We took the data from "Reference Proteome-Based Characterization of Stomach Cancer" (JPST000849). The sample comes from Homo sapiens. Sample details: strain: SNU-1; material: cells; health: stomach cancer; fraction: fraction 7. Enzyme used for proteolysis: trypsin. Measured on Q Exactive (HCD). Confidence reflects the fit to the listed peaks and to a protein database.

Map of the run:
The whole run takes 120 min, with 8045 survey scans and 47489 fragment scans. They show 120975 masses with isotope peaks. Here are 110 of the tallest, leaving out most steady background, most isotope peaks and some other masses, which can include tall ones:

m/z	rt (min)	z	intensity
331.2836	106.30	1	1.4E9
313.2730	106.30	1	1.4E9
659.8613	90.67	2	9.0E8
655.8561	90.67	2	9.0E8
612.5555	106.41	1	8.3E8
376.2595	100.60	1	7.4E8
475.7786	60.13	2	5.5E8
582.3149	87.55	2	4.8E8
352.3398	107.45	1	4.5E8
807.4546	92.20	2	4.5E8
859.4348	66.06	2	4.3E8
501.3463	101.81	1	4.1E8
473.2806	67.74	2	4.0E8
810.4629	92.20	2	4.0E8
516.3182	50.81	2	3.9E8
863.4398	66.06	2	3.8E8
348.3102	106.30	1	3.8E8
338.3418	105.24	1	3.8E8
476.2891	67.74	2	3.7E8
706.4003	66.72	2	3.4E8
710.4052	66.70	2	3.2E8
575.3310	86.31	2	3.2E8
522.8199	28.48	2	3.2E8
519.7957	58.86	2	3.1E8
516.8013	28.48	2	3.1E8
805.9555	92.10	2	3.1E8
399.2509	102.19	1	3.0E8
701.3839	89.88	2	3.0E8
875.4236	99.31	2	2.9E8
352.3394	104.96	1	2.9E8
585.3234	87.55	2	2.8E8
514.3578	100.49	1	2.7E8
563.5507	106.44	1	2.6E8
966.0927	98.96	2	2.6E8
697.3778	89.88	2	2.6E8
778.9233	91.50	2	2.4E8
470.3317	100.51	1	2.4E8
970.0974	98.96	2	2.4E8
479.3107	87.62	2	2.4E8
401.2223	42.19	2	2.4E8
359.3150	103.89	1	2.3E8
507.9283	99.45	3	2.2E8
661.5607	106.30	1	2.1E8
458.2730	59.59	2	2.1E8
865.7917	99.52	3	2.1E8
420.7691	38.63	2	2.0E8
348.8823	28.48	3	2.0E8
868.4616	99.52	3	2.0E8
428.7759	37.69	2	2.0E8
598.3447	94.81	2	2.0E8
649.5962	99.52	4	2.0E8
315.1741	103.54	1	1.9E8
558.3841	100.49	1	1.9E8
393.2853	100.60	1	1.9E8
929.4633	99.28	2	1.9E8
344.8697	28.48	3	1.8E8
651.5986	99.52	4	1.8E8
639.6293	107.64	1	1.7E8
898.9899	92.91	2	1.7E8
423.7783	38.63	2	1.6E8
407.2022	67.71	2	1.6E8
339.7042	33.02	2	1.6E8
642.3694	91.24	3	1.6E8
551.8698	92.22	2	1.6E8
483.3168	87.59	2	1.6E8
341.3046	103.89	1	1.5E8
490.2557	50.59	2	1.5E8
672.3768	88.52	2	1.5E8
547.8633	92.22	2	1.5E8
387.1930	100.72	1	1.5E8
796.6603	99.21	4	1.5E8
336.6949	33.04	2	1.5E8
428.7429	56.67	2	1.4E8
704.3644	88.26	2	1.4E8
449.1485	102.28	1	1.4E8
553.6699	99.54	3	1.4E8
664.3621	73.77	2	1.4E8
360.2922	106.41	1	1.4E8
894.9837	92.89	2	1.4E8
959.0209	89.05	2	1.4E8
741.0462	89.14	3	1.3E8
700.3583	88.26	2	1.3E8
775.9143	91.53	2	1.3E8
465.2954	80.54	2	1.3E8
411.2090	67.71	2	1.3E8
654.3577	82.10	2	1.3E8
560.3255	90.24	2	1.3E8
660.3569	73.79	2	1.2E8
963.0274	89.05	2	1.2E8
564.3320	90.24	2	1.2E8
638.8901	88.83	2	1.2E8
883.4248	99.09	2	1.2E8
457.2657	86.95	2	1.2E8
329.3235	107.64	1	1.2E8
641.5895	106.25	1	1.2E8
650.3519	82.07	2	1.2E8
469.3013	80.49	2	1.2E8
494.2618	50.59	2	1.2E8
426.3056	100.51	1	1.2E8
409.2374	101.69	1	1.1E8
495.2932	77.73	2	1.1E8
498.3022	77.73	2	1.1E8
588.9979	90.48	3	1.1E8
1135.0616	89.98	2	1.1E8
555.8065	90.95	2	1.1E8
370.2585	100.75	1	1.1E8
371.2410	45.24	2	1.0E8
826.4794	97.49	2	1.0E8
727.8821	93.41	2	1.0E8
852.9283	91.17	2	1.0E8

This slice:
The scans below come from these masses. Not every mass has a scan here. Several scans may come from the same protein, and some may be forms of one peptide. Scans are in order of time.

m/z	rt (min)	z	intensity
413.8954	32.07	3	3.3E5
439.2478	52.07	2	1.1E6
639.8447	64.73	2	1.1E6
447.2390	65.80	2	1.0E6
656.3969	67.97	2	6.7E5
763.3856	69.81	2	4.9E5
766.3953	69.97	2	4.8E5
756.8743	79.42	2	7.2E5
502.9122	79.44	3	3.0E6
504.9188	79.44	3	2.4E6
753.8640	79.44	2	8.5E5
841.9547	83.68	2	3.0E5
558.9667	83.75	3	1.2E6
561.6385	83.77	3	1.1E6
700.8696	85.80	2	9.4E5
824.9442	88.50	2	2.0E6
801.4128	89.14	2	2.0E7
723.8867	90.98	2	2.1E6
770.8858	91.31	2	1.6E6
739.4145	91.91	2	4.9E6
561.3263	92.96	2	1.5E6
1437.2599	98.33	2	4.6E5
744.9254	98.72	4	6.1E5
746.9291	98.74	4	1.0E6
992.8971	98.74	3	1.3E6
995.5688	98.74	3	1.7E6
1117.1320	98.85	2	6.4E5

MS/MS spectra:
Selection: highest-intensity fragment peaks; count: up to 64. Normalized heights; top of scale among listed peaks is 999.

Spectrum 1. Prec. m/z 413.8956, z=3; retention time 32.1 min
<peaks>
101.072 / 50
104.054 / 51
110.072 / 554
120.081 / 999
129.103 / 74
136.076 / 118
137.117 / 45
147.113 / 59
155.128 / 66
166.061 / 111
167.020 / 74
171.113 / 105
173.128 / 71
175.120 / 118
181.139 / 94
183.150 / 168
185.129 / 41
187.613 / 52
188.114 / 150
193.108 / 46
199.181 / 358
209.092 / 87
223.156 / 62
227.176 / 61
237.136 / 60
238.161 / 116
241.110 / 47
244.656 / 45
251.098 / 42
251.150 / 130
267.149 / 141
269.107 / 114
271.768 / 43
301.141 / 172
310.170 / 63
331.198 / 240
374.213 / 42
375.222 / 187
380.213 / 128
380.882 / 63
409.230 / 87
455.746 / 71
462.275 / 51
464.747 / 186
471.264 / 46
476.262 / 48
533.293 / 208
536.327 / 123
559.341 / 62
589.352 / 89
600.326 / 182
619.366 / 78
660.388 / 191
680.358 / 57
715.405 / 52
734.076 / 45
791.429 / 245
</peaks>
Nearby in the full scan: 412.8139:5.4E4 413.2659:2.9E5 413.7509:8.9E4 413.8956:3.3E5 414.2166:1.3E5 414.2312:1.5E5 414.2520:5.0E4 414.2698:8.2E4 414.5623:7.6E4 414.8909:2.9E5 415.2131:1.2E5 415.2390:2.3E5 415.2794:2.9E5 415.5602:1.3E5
Top candidate: TPLHMTALHGR(+6.02), confident
Source protein: Serine/threonine-protein phosphatase 6 regulatory ankyrin repeat subunit A (ANKRD28, O15084)
Marked peaks:
181.139: y1
238.161: y2
375.222: y3
188.114: y3++
244.656: y4++
559.341: y5
660.388: y6
791.429: y7
464.747: y8++
310.170: y8+++
380.213: y10+++
455.746: y8-H2O++
171.113: a2
104.054: imm(M)
110.072: imm(H)

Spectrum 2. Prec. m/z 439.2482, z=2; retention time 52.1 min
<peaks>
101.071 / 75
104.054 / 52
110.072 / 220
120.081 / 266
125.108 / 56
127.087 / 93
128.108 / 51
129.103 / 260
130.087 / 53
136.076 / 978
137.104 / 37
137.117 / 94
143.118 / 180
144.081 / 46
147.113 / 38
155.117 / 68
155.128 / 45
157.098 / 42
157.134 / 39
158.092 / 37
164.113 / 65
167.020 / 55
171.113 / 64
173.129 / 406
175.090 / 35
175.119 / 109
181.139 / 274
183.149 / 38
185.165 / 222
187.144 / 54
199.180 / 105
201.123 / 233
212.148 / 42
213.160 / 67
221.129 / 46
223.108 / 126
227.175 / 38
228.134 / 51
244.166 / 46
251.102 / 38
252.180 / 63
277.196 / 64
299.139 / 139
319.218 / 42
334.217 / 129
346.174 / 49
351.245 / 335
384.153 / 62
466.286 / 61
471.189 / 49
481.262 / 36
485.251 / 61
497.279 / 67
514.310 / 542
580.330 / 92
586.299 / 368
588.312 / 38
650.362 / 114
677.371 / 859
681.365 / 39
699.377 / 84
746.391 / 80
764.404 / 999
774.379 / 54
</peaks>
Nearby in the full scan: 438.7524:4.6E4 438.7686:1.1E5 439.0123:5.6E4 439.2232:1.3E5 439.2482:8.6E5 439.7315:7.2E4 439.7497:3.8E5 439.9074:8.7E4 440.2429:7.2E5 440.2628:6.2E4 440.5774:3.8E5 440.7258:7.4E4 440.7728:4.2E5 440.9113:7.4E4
Top candidate: LSYYGLR(+6.02), confident
Source protein: DNA topoisomerase 2-beta (TOP2B, Q02880)
Marked peaks:
181.139: y1
351.245: y3
514.310: y4
677.371: y5
764.404: y6
201.123: b2
164.113: y1-NH3
277.196: y2-NH3
334.217: y3-NH3
497.279: y4-NH3
746.391: y6-H2O
346.174: b3-H2O
173.129: a2
143.118: GL-CO internal
171.113: GL internal
223.108: SY-CO internal
251.102: SY internal
384.153: YYG internal
471.189: SYYG internal
136.076: imm(Y)

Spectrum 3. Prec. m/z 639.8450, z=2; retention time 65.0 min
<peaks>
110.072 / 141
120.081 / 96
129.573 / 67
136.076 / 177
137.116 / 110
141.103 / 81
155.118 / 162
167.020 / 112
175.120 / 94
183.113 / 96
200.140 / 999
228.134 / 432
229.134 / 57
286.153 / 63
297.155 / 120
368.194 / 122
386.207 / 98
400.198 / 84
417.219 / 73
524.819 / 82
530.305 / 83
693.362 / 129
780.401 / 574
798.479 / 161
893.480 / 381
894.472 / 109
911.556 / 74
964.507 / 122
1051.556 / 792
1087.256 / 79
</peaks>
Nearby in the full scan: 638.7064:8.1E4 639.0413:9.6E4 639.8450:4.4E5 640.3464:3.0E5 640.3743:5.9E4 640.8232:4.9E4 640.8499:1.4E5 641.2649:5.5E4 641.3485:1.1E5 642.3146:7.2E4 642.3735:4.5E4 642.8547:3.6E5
Top candidate: NISAISYINQR, confident
Source protein: RNA polymerase-associated protein RTF1 homolog (RTF1, Q92541)
Marked peaks:
175.120: y1
417.219: y3
530.305: y4
693.362: y5
780.401: y6
893.480: y7
964.507: y8
1051.556: y9
228.134: b2
386.207: b4
286.153: y2-NH3
400.198: y3-NH3
297.155: b3-H2O
368.194: b4-H2O
200.140: a2
136.076: imm(Y)

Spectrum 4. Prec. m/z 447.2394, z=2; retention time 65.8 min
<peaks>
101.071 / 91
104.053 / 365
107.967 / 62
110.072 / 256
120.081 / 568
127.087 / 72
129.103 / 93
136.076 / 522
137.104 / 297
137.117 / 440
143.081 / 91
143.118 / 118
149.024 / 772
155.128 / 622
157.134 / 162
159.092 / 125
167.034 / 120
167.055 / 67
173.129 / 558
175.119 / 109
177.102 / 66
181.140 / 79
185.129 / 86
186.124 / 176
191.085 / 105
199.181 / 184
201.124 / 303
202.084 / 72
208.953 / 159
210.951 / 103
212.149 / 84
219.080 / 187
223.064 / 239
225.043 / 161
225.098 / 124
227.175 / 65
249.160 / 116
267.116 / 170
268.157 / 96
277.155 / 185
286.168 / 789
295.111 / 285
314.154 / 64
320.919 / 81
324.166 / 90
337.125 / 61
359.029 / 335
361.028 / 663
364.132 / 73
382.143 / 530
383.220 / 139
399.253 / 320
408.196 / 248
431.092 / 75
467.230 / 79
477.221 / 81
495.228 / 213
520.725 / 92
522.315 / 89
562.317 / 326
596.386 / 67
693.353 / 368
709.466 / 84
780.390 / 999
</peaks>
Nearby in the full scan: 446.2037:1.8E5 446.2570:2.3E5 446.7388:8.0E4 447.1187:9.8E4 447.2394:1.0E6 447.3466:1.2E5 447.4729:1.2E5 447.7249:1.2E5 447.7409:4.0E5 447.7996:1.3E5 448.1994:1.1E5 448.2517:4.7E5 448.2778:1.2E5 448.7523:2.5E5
Top candidate: LSMYLMK(+8.01), confident
Source protein: Sulfide:quinone oxidoreductase, mitochondrial (SQOR, Q9Y6N5)
Marked peaks:
155.128: y1
286.168: y2
399.253: y3
562.317: y4
693.353: y5
780.390: y6
201.124: b2
495.228: b4
137.117: y1-H2O
268.157: y2-H2O
314.154: b3-H2O
477.221: b4-H2O
173.129: a2
467.230: a4
364.132: SMY-H2O internal
382.143: SMY internal
408.196: MYL internal
104.053: imm(M)
136.076: imm(Y)

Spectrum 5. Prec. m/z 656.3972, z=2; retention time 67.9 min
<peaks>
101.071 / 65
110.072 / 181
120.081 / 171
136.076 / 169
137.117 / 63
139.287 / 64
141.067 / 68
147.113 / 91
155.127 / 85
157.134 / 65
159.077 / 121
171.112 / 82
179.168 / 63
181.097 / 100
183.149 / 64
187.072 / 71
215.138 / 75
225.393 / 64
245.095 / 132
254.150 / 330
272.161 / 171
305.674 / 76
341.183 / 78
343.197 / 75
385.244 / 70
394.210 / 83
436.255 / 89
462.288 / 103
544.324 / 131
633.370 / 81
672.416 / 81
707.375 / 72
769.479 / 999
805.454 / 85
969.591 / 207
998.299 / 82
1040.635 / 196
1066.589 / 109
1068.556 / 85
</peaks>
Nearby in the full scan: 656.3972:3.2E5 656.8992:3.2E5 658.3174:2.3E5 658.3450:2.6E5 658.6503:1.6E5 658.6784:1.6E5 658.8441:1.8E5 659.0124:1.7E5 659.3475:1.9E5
Top candidate: ASLASLPPLHVAK(+8.01), confident
Source protein: Isoform 3 of Dynactin subunit 1 (DCTN1, Q14203-3) (or a close relative)
Marked peaks:
155.127: y1
462.288: y4
672.416: y6
769.479: y7
385.244: y7++
969.591: y9
1040.635: y10
159.077: b2
272.161: b3
343.197: b4
137.117: y1-H2O
141.067: b2-H2O
254.150: b3-H2O
171.112: VA internal
544.324: PPLHV internal
110.072: imm(H)

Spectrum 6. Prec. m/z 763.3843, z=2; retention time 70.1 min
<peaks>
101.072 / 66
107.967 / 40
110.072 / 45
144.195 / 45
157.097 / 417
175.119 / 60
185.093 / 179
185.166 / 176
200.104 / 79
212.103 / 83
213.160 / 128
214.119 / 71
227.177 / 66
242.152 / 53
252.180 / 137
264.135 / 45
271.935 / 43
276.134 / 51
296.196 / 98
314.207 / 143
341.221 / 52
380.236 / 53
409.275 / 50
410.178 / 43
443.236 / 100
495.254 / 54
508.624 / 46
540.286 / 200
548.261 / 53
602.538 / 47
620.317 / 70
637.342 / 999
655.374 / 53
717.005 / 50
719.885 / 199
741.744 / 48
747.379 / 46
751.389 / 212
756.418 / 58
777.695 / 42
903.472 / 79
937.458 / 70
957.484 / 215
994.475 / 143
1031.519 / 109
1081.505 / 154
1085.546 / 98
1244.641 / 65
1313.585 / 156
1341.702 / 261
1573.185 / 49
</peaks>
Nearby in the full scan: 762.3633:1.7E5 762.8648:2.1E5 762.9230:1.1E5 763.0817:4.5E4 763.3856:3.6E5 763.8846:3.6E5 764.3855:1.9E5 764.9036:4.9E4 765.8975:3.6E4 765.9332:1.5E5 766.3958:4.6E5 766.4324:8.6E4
Top candidate: VLTMSGWNPPPGNR, confident
Source protein: Clustered mitochondria protein homolog (CLUH, O75153)
Marked peaks:
175.119: y1
443.236: y4
540.286: y5
637.342: y6
751.389: y7
937.458: y8
994.475: y9
1081.505: y10
1313.585: y12
213.160: b2
314.207: b3
620.317: y6-NH3
296.196: b3-H2O
185.166: a2
212.103: NP internal

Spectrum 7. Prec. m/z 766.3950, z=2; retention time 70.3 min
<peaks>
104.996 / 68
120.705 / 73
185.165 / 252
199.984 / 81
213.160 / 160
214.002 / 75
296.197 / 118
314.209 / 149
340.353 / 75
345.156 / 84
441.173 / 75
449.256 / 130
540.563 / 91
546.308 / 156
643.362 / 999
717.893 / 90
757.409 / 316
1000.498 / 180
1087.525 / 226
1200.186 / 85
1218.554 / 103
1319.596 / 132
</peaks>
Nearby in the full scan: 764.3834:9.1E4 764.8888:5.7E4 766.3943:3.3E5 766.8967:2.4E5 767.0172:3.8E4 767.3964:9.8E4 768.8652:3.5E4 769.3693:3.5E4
Compared with scan 6, the neutral mass is about 6.02 Da heavier. Shared peaks include scan 6's b2 and b3. Moved by the same mass: scan 6's y4 to 449.256, y5 to 546.308, y6 to 643.362, y7 to 757.409, y9 to 1000.498.
Top candidate: VLTMSGWNPPPGNR(+6.02), confident
Source protein: Clustered mitochondria protein homolog (CLUH, O75153)
Marked peaks:
449.256: y4
546.308: y5
643.362: y6
757.409: y7
1000.498: y9
1087.525: y10
1218.554: y11
213.160: b2
314.209: b3
296.197: b3-H2O
185.165: a2

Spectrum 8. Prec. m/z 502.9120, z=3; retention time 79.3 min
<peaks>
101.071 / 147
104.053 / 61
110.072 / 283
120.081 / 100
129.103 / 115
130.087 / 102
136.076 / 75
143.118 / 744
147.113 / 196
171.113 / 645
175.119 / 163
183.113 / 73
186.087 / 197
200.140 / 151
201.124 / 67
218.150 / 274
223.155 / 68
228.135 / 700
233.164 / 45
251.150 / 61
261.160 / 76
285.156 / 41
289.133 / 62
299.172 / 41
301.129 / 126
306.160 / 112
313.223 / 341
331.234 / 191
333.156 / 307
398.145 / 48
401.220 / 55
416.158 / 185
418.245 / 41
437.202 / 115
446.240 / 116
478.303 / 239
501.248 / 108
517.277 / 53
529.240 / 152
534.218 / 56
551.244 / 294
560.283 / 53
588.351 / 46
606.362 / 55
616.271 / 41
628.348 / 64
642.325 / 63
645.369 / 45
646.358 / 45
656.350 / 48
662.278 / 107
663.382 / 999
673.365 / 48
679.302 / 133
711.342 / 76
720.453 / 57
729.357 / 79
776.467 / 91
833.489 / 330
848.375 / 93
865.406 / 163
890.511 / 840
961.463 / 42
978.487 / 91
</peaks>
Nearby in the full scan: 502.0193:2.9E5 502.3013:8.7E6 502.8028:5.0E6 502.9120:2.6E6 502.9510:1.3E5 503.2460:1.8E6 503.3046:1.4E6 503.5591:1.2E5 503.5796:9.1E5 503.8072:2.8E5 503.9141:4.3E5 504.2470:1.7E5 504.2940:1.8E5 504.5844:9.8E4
Top candidate: LDYHISVQNMMR, confident
Source protein: ATP synthase peripheral stalk subunit b, mitochondrial (ATP5PB, P24539)
Marked peaks:
175.119: y1
306.160: y2
437.202: y3
551.244: y4
679.302: y5
865.406: y7
978.487: y8
529.240: b4
642.325: b5
729.357: b6
289.133: y2-NH3
534.218: y4-NH3
662.278: y5-NH3
848.375: y7-NH3
961.463: y8-NH3
711.342: b6-H2O
201.124: a2
501.248: a4
416.158: DYH internal
101.071: imm(Q)
104.053: imm(M)
110.072: imm(H)
136.076: imm(Y)

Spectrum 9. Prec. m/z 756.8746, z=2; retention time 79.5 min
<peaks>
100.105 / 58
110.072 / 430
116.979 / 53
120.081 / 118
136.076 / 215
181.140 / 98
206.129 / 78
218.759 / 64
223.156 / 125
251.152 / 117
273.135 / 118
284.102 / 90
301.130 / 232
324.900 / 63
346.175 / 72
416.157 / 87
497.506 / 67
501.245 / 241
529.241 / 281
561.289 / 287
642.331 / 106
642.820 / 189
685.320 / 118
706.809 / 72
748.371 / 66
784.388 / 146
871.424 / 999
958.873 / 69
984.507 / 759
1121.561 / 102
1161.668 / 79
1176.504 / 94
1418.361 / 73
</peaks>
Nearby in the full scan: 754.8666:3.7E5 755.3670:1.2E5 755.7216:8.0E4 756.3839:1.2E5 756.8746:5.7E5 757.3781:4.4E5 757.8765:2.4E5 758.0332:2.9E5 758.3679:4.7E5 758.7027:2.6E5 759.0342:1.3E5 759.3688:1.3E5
Against scan 8, the neutral mass is about 6.02 Da heavier. The peaks in common include that scan's b4 and b5. Shifted by that mass: that scan's y1 to 181.140, y5 to 685.320, y7 to 871.424, y8 to 984.507.
Top candidate: LDYHISVQNMMR(+6.02), confident
Source protein: ATP synthase peripheral stalk subunit b, mitochondrial (ATP5PB, P24539)
Marked peaks:
181.140: y1
685.320: y5
784.388: y6
871.424: y7
984.507: y8
1121.561: y9
561.289: y9++
642.820: y10++
529.241: b4
642.331: b5
501.245: a4
748.371: prec-NH3++
223.156: HI-CO internal
251.152: HI internal
273.135: YH-CO internal
301.130: YH internal
416.157: DYH internal
110.072: imm(H)
136.076: imm(Y)

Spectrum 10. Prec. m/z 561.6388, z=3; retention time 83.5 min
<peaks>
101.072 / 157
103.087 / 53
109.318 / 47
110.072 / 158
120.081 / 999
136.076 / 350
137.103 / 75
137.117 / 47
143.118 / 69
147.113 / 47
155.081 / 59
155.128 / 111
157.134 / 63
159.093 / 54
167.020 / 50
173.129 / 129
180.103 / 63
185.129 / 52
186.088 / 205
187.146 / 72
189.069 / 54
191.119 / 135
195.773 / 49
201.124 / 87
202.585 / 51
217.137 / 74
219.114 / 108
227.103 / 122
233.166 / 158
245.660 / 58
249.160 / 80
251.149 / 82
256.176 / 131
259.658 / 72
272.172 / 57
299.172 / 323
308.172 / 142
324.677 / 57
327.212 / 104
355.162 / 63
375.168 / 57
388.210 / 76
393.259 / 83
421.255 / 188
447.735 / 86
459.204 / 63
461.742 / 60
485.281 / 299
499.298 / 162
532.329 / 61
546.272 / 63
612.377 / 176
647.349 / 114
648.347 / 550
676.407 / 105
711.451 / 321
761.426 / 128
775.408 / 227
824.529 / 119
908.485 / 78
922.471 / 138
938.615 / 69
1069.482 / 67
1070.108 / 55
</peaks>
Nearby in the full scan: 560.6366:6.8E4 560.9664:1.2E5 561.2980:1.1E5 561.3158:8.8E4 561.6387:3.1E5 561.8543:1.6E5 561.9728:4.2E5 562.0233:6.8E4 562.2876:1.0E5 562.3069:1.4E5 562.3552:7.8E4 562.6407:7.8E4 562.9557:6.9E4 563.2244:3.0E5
Top candidate: LHGLPEQFLYGTATK(+8.01), confident
Source protein: DNA topoisomerase 2-beta (TOP2B, Q02880)
Marked peaks:
155.128: y1
256.176: y2
327.212: y3
485.281: y5
648.347: y6
324.677: y6++
761.426: y7
908.485: y8
251.149: b2
308.172: b3
421.255: b4
259.658: b5++
647.349: b6
775.408: b7
388.210: b7++
922.471: b8
461.742: b8++
137.117: y1-H2O
393.259: a4
227.103: PE internal
355.162: PEQ internal
101.072: imm(Q)
110.072: imm(H)
120.081: imm(F)
136.076: imm(Y)

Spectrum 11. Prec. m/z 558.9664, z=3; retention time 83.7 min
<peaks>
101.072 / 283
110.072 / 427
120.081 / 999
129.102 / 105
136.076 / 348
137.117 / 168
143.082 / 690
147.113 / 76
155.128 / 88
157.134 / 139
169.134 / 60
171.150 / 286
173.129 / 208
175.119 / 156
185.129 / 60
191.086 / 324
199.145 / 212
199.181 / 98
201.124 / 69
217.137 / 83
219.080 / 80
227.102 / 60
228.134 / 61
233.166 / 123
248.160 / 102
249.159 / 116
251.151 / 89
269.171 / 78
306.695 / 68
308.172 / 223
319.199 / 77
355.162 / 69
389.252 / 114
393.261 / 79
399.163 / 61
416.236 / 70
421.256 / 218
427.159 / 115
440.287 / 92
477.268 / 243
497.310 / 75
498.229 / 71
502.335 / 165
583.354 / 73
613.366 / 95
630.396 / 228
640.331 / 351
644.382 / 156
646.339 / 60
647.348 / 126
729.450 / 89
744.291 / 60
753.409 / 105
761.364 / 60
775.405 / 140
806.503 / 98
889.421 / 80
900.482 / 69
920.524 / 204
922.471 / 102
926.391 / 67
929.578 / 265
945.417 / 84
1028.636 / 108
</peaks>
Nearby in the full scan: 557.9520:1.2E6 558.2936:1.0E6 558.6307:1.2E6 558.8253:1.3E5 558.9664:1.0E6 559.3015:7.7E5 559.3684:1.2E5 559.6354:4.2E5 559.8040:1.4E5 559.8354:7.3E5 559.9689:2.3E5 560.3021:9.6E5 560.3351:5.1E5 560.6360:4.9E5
Against scan 10, this peptide measures about 8.02 Da lighter. Recurring here: that scan's b2, b3, b4, b6, b7 and b8. Shifted by that mass: scan 10's y1 to 147.113, y2 to 248.160, y3 to 319.199, y5 to 477.268, y6 to 640.331.
Top candidate: LHGLPEQFLYGTATK, confident
Source protein: DNA topoisomerase 2-beta (TOP2B, Q02880)
Marked peaks:
147.113: y1
248.160: y2
319.199: y3
477.268: y5
640.331: y6
753.409: y7
900.482: y8
251.151: b2
308.172: b3
421.256: b4
647.348: b6
775.405: b7
922.471: b8
129.102: y1-H2O
393.261: a4
355.162: PEQ internal
101.072: imm(Q)
110.072: imm(H)
120.081: imm(F)
136.076: imm(Y)
Another precursor seems to contribute: VVYIFGPPVK [z=2] - b2 199.145, y4 440.287, y5 497.310, y6 644.382, y8 920.524

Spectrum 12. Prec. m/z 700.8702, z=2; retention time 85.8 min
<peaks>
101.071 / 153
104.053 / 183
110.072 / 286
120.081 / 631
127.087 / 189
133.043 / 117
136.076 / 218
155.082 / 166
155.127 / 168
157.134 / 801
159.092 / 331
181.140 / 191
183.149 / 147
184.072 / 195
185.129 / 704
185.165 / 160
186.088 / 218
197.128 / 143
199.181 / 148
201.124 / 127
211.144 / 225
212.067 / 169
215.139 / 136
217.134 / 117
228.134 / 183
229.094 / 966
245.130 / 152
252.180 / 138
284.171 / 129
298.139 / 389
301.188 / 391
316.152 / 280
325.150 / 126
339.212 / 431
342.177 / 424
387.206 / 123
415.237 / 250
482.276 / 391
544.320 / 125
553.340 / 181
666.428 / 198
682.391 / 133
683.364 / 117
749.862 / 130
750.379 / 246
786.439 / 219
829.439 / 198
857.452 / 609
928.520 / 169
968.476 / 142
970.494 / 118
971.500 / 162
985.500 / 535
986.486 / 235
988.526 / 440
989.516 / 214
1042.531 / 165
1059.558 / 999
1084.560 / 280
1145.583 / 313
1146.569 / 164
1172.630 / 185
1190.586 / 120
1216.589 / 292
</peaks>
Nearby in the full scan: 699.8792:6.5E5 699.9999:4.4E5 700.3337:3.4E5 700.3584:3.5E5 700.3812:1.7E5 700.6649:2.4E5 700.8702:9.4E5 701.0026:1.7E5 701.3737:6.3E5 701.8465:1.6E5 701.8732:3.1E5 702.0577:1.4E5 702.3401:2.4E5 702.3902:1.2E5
Top candidate: NNIAMALEVTYR(+6.02), confident
Source protein: ATP synthase peripheral stalk subunit b, mitochondrial (ATP5PB, P24539)
Marked peaks:
181.140: y1
544.320: y4
786.439: y6
988.526: y8
1059.558: y9
229.094: b2
342.177: b3
971.500: y8-NH3
1042.531: y9-NH3
212.067: b2-NH3
325.150: b3-NH3
387.206: IAMA internal
104.053: imm(M)
136.076: imm(Y)

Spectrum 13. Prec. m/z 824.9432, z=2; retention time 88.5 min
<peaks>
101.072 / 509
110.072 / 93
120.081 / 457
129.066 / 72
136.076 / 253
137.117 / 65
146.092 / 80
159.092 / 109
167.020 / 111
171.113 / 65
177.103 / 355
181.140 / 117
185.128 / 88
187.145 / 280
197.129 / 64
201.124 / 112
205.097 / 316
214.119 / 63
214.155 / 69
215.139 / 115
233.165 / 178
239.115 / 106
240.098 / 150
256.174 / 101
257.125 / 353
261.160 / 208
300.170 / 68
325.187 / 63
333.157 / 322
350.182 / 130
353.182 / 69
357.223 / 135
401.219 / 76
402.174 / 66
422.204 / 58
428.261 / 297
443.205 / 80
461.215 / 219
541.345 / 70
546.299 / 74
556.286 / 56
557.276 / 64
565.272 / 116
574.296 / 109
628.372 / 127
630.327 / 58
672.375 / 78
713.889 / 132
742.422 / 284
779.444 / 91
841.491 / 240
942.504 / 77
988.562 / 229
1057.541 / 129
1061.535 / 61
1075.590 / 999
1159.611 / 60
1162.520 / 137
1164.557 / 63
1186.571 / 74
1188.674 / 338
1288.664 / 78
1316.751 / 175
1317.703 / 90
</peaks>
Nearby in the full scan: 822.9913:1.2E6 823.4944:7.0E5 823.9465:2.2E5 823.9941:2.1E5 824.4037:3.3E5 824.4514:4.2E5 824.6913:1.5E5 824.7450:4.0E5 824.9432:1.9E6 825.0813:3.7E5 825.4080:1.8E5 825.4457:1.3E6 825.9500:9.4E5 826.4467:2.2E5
Top candidate: GFQQISFVNSIATTK(+8.01), confident
Source protein: DNA topoisomerase 2-beta (TOP2B, Q02880)
Marked peaks:
256.174: y2
357.223: y3
428.261: y4
541.345: y5
628.372: y6
742.422: y7
841.491: y8
988.562: y9
1075.590: y10
1188.674: y11
205.097: b2
333.157: b3
461.215: b4
574.296: b5
137.117: y1-H2O
713.889: y13-H2O++
443.205: b4-H2O
556.286: b5-H2O
557.276: b5-NH3
177.103: a2
185.128: IA internal
201.124: IS internal
214.119: VN internal
257.125: QQ internal
101.072: imm(Q)
120.081: imm(F)

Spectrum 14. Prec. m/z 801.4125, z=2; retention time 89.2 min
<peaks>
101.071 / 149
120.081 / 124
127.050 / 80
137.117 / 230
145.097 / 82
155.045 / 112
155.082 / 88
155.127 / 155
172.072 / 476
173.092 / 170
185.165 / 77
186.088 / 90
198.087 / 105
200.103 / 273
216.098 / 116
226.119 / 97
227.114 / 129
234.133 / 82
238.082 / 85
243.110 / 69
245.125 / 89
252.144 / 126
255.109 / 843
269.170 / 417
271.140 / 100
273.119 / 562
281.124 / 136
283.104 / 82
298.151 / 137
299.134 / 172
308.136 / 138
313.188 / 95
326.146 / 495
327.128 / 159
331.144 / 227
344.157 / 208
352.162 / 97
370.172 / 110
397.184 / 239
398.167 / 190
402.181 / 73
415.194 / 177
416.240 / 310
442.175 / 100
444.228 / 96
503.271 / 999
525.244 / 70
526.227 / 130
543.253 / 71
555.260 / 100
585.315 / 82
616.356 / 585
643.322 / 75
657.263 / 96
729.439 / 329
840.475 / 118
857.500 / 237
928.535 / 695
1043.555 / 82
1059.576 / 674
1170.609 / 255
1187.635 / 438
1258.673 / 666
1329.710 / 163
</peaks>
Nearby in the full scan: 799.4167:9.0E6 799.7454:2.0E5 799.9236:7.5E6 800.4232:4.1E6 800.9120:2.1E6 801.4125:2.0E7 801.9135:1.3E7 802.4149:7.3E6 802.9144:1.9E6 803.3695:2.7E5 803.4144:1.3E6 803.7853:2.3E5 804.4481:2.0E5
Top candidate: GNTAAQMAQILSFNK(+8.01), confident
Source protein: Serpin B6 (SERPINB6, P35237)
Marked peaks:
155.127: y1
269.170: y2
416.240: y3
503.271: y4
616.356: y5
729.439: y6
857.500: y7
928.535: y8
1059.576: y9
1187.635: y10
1258.673: y11
1329.710: y12
172.072: b2
273.119: b3
344.157: b4
415.194: b5
543.253: b6
137.117: y1-H2O
252.144: y2-NH3
840.475: y7-NH3
1170.609: y10-NH3
585.315: y10-H2O++
155.045: b2-NH3
255.109: b3-H2O
326.146: b4-H2O
327.128: b4-NH3
397.184: b5-H2O
398.167: b5-NH3
525.244: b6-H2O
526.227: b6-NH3
657.263: b7-NH3
245.125: a3
145.097: TA-CO internal
155.082: TA-H2O internal
173.092: TA internal
198.087: NT-H2O internal
200.103: AQ internal
216.098: NT internal
271.140: AAQ internal
313.188: AQI internal
331.144: AQM internal
402.181: AAQM internal
444.228: MAQI internal
101.071: imm(Q)
120.081: imm(F)

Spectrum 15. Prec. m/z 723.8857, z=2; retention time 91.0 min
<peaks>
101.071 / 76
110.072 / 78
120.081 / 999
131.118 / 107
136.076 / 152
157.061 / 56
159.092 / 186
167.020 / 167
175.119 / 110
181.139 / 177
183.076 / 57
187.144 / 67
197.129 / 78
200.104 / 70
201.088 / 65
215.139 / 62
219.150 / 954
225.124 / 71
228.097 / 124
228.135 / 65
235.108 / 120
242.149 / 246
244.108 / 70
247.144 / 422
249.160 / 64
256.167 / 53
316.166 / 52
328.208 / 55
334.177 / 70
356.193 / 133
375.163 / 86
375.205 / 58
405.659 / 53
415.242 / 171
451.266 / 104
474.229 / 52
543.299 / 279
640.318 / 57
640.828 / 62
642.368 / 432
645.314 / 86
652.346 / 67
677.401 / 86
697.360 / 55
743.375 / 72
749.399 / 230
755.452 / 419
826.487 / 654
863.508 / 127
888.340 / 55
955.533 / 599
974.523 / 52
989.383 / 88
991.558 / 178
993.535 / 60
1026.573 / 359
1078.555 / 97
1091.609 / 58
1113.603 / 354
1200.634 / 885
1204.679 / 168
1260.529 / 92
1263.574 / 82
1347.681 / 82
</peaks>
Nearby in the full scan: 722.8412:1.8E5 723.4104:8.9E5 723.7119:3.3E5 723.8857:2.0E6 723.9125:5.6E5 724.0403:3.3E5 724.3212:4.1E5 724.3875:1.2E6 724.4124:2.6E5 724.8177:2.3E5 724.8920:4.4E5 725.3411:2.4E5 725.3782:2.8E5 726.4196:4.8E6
Top candidate: VFSSAEALVQSFR(+6.02), confident
Source protein: Ubiquitin-protein ligase E3A (UBE3A, Q05086)
Marked peaks:
181.139: y1
328.208: y2
415.242: y3
543.299: y4
642.368: y5
755.452: y6
826.487: y7
955.533: y8
1026.573: y9
1113.603: y10
1200.634: y11
247.144: b2
334.177: b3
316.166: b3-H2O
219.150: a2
183.076: AE-H2O internal
201.088: AE internal
228.135: VQ internal
235.108: FS internal
101.071: imm(Q)
120.081: imm(F)

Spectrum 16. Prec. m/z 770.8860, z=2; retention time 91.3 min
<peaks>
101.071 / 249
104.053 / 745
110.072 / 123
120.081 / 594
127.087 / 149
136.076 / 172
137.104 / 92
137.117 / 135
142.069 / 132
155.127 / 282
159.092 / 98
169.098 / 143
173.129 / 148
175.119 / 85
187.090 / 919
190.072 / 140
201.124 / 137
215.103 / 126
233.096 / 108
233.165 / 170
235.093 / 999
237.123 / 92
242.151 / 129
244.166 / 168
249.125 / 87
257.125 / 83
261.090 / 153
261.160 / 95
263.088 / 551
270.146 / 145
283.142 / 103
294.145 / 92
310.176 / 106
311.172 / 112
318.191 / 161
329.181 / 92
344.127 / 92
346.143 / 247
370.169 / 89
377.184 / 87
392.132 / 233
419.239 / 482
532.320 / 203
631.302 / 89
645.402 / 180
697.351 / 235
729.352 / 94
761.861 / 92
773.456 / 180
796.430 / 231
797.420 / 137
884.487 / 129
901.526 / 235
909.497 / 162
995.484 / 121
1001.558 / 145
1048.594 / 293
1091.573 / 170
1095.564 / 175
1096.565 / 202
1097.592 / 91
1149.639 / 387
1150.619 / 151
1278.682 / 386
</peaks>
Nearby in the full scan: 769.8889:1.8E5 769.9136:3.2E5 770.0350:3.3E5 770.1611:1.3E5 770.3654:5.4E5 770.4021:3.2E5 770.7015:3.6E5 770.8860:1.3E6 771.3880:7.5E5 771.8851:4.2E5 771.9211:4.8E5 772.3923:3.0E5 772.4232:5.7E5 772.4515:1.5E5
Top candidate: MMETFQQLITYK(+8.01), confident
Source protein: Ubiquitin-protein ligase E3A (UBE3A, Q05086)
Marked peaks:
155.127: y1
318.191: y2
419.239: y3
532.320: y4
645.402: y5
901.526: y7
1048.594: y8
1149.639: y9
1278.682: y10
263.088: b2
392.132: b3
137.117: y1-H2O
235.093: a2
233.096: ME-CO internal
242.151: QL internal
249.125: TF internal
257.125: QQ internal
261.090: ME internal
377.184: TFQ internal
101.071: imm(Q)
104.053: imm(M)
120.081: imm(F)
136.076: imm(Y)

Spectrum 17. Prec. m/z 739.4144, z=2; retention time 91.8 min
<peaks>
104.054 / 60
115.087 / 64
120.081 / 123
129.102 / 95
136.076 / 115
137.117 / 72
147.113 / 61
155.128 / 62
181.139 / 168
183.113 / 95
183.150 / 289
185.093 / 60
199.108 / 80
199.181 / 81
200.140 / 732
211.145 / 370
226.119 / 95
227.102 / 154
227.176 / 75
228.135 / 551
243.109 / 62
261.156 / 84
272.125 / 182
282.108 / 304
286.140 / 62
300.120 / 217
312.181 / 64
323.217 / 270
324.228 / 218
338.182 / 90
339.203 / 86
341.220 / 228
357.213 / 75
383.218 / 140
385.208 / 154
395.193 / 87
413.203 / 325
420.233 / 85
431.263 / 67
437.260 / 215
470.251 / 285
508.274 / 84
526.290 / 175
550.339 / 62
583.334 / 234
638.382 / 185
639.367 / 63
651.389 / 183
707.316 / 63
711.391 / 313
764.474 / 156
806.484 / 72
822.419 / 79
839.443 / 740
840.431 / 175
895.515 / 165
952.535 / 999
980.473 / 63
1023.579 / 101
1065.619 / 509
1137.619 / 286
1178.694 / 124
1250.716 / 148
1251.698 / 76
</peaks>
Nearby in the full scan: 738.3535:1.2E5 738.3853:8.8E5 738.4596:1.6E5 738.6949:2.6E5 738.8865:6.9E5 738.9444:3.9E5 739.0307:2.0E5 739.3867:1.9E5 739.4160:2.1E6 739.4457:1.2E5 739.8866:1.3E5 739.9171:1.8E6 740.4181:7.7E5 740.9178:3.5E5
Top candidate: DSPLLLQQISAMR(+6.02), confident
Source protein: Isoform 3 of Dynactin subunit 1 (DCTN1, Q14203-3) (or a close relative)
Marked peaks:
181.139: y1
312.181: y2
383.218: y3
470.251: y4
583.334: y5
711.391: y6
839.443: y7
420.233: y7++
952.535: y8
1065.619: y9
1178.694: y10
638.382: y11++
300.120: b3
413.203: b4
526.290: b5
639.367: b6
822.419: y7-NH3
282.108: b3-H2O
395.193: b4-H2O
508.274: b5-H2O
272.125: a3
385.208: a4
183.150: PL-CO internal
185.093: SP internal
199.181: LL-CO internal
211.145: PL internal
227.176: LL internal
324.228: PLL internal
104.054: imm(M)

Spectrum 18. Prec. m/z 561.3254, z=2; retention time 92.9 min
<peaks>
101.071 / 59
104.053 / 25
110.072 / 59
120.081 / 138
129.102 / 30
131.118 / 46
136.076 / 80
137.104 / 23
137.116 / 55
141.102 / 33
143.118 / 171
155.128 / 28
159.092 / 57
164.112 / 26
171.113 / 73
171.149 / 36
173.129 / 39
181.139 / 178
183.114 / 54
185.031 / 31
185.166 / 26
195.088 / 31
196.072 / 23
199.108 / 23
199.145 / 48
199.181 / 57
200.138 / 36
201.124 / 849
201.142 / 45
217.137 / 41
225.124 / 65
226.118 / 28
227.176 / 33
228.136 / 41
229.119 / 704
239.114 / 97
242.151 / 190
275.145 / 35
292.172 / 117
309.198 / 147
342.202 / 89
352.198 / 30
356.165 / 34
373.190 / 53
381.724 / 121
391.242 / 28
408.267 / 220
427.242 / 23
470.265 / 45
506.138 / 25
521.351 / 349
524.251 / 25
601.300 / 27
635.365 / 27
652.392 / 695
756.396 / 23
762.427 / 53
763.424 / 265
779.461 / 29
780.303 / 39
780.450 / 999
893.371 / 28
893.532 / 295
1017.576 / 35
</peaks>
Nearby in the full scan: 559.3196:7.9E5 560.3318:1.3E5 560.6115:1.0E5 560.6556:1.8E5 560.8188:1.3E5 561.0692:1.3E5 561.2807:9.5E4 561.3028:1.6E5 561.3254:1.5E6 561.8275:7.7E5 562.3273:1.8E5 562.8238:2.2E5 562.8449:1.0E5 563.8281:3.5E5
Top candidate: DLIQMLVQR(+6.02), confident
Source protein: DNA topoisomerase 2-beta (TOP2B, Q02880)
Marked peaks:
181.139: y1
309.198: y2
408.267: y3
521.351: y4
652.392: y5
780.450: y6
893.532: y7
229.119: b2
342.202: b3
470.265: b4
601.300: b5
164.112: y1-NH3
292.172: y2-NH3
391.242: y3-NH3
635.365: y5-NH3
763.424: y6-NH3
201.124: a2
199.181: LI-CO internal
200.138: VQ-CO internal
227.176: LI internal
228.136: VQ internal
242.151: IQ internal
373.190: IQM internal
101.071: imm(Q)
104.053: imm(M)

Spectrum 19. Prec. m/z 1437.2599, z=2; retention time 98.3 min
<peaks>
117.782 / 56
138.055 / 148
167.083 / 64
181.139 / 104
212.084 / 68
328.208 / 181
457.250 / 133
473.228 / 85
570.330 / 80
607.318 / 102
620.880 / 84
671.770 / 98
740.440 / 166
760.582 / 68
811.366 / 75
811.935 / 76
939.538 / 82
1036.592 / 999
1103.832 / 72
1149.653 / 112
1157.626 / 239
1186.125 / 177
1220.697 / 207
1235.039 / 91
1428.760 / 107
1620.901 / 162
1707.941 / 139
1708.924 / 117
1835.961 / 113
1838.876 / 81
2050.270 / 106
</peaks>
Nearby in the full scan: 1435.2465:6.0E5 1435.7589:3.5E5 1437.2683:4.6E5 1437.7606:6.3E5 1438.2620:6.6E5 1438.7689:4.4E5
Top candidate: GGGGFGAGPGPGGLQSGQTIALPAQGLIEFR(+6.02), fairly confident
Source protein: Transcriptional regulator protein Pur-beta (PURB, Q96QR8)
Marked peaks:
181.139: y1
328.208: y2
457.250: y3
570.330: y4
740.440: y6
939.538: y8
1036.592: y9
1220.697: y11
1428.760: prec-NH3++

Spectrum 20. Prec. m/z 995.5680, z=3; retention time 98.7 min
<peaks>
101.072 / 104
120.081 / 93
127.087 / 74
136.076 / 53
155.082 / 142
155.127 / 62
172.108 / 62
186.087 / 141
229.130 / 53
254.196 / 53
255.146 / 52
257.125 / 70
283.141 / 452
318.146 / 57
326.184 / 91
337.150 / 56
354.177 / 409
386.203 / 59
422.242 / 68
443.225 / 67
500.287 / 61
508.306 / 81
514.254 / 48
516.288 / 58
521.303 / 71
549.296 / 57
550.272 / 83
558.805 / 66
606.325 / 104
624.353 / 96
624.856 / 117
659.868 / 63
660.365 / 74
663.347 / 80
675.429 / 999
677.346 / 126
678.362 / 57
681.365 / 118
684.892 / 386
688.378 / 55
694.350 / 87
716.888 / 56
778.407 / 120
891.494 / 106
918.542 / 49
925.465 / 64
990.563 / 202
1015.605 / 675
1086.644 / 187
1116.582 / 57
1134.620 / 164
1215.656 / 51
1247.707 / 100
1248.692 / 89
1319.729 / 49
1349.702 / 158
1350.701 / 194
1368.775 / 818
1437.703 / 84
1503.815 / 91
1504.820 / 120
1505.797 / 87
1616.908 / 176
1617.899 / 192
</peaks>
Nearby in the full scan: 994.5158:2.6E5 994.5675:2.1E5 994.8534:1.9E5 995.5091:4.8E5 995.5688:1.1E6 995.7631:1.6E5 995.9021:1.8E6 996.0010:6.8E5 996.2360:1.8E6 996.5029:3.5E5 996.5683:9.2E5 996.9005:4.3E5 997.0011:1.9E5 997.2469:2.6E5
Top candidate: GPPPSGIATLVSGIAGGAIPGQAPGSVPGPGLVK(+8.01), fairly confident
Source protein: Isoform 3 of Dynactin subunit 1 (DCTN1, Q14203-3)
Marked peaks:
155.127: y1
254.196: y2
675.429: y7
1015.605: y11
508.306: y11++
1086.644: y12
1368.775: y15
684.892: y15++
155.082: b2
606.325: b7
778.407: b9
891.494: b10
990.563: b11
1134.620: b13
1247.707: b14
1503.815: b18
1616.908: b19
127.087: a2
186.087: GQ internal
257.125: GQA internal
283.141: PGQ internal
354.177: PGQA internal
422.242: PGPGL internal
101.072: imm(Q)
1504.820: b18 isotope
1617.899: b19 isotope

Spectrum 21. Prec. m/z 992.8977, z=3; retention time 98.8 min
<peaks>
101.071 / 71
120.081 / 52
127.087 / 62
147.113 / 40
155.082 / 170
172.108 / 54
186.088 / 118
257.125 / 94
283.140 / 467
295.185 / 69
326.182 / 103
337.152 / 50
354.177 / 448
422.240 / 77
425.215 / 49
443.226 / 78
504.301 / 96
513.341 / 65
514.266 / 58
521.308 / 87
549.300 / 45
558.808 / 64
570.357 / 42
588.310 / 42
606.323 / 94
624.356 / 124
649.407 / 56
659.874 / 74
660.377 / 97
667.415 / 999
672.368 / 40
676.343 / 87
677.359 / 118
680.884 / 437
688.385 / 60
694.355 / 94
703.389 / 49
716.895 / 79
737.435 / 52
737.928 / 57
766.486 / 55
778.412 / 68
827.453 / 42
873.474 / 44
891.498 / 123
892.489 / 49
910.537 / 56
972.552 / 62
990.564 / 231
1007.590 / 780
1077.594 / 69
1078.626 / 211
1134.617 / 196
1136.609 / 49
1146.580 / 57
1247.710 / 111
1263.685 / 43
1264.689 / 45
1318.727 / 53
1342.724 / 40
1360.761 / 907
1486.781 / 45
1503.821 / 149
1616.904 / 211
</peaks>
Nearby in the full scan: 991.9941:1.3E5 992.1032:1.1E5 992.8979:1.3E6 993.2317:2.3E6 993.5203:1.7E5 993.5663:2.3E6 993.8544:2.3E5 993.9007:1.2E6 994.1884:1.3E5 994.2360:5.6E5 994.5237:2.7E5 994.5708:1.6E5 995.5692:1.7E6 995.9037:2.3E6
Compared with scan 20, this peptide measures about 8.01 Da lighter. The peaks in common include scan 20's b7, b9, b10, b11, b13, b14, b18 and b19. Shifted by that mass, divided by the ion's charge: that scan's y1 to 147.113, y7 to 667.415, y11 to 1007.590, y11++ to 504.301, y12 to 1078.626.
Top candidate: GPPPSGIATLVSGIAGGAIPGQAPGSVPGPGLVK, fairly confident
Source protein: Isoform 3 of Dynactin subunit 1 (DCTN1, Q14203-3)
Marked peaks:
147.113: y1
513.341: y5
570.357: y6
667.415: y7
766.486: y8
910.537: y10
1007.590: y11
504.301: y11++
1078.626: y12
1360.761: y15
680.884: y15++
155.082: b2
606.323: b7
677.359: b8
778.412: b9
891.498: b10
990.564: b11
1077.594: b12
1134.617: b13
1247.710: b14
1318.727: b15
1503.821: b18
1616.904: b19
672.368: y15-NH3++
588.310: b7-H2O
972.552: b11-H2O
127.087: a2
186.088: GQ internal
257.125: GQA internal
283.140: PGQ internal
354.177: PGQA internal
422.240: PGPGL internal
521.308: PGPGLV internal
549.300: PPPSGI internal
101.071: imm(Q)

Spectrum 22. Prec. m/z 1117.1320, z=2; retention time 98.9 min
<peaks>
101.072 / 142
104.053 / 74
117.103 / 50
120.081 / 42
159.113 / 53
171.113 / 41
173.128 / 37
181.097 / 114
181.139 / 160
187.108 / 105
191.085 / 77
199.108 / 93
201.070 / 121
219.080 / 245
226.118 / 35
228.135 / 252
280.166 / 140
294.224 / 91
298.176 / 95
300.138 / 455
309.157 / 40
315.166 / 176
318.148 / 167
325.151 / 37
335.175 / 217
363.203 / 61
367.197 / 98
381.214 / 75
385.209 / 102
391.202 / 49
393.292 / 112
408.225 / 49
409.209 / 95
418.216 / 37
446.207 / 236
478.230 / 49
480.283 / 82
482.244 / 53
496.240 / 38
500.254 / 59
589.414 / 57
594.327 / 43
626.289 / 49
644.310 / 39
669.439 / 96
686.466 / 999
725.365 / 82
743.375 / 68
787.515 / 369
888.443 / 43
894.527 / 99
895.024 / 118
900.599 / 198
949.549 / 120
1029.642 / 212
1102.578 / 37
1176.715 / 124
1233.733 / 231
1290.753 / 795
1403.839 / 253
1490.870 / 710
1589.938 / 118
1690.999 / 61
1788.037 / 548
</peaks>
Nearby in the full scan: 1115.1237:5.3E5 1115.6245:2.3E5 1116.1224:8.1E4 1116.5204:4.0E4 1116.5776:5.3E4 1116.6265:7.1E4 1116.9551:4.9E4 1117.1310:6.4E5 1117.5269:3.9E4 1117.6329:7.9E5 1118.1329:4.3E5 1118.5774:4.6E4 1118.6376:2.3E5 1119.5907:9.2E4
Top candidate: MSVQPTVSLGGFEITPPVVLR(+6.02), fairly confident
Source protein: Nucleophosmin (NPM1, P06748)
Marked peaks:
181.139: y1
294.224: y2
393.292: y3
589.414: y5
686.466: y6
787.515: y7
900.599: y8
1029.642: y9
1176.715: y10
1233.733: y11
1290.753: y12
1403.839: y13
1490.870: y14
1589.938: y15
1690.999: y16
1788.037: y17
894.527: y17++
219.080: b2
318.148: b3
446.207: b4
644.310: b6
743.375: b7
669.439: y6-NH3
949.549: y18-H2O++
201.070: b2-H2O
300.138: b3-H2O
725.365: b7-H2O
191.085: a2
418.216: a4
159.113: SV-CO internal
171.113: LG internal
181.097: PT-H2O internal
187.108: SV internal
199.108: PT internal
226.118: QP internal
228.135: VQ internal
280.166: PTV-H2O internal
298.176: PTV internal
315.166: SVQ internal
385.209: PTVS internal
101.072: imm(Q)
104.053: imm(M)
120.081: imm(F)
895.024: y17++ isotope

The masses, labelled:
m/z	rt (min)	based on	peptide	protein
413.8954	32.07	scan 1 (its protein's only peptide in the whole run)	TPLHMTALHGR(+6.02)	ANKRD28 (rests on one peptide)
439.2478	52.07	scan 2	LSYYGLR(+6.02)	TOP2B
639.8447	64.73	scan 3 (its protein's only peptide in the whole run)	NISAISYINQR	RTF1 (rests on one peptide)
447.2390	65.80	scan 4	LSMYLMK(+8.01)	SQOR
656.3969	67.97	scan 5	ASLASLPPLHVAK(+8.01)	DCTN1 (or a close relative)
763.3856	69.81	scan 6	VLTMSGWNPPPGNR	CLUH
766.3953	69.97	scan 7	VLTMSGWNPPPGNR(+6.02)	CLUH
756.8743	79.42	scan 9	LDYHISVQNMMR(+6.02)	ATP5PB
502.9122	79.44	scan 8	LDYHISVQNMMR	ATP5PB
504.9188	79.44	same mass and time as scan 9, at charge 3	LDYHISVQNMMR(+6.02)	ATP5PB
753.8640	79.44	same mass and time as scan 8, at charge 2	LDYHISVQNMMR	ATP5PB
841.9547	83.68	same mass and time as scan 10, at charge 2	LHGLPEQFLYGTATK(+8.01)	TOP2B
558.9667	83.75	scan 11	LHGLPEQFLYGTATK	TOP2B
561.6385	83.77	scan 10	LHGLPEQFLYGTATK(+8.01)	TOP2B
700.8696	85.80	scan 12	NNIAMALEVTYR(+6.02)	ATP5PB
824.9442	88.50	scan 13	GFQQISFVNSIATTK(+8.01)	TOP2B
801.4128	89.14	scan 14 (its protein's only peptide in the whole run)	GNTAAQMAQILSFNK(+8.01)	SERPINB6 (rests on one peptide)
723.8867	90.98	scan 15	VFSSAEALVQSFR(+6.02)	UBE3A
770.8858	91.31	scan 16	MMETFQQLITYK(+8.01)	UBE3A
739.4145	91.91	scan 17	DSPLLLQQISAMR(+6.02)	DCTN1 (or a close relative)
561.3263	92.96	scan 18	DLIQMLVQR(+6.02)	TOP2B
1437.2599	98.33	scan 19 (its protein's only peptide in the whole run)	GGGGFGAGPGPGGLQSGQTIALPAQGLIEFR(+6.02)	PURB (rests on one peptide)
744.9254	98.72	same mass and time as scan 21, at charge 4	GPPPSGIATLVSGIAGGAIPGQAPGSVPGPGLVK	DCTN1
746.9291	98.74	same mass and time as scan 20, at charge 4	GPPPSGIATLVSGIAGGAIPGQAPGSVPGPGLVK(+8.01)	DCTN1
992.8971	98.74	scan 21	GPPPSGIATLVSGIAGGAIPGQAPGSVPGPGLVK	DCTN1
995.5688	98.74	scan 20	GPPPSGIATLVSGIAGGAIPGQAPGSVPGPGLVK(+8.01)	DCTN1
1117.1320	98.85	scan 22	MSVQPTVSLGGFEITPPVVLR(+6.02)	NPM1

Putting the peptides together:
- Scans 2, 10, 11, 13 and 18: 4 peptides of DNA topoisomerase 2-beta (TOP2B, Q02880). These scans cover residues 328-342, 698-712, 1048-1054 and 1093-1101 of its 1626 residues.
- Scans 5, 17, 20 and 21: 3 peptides of Isoform 3 of Dynactin subunit 1 (DCTN1, Q14203-3). These scans cover residues 1013-1059 and 1079-1091 of its 1236 residues. 2 of the peptides could also come from a close relative.
- Scans 8, 9 and 12: 2 peptides of ATP synthase peripheral stalk subunit b, mitochondrial (ATP5PB, P24539). These scans cover residues 172-183 and 197-208 of its 256 residues.
- Scans 15 and 16: 2 peptides of Ubiquitin-protein ligase E3A (UBE3A, Q05086). These scans cover residues 156-168 and 339-350 of its 875 residues.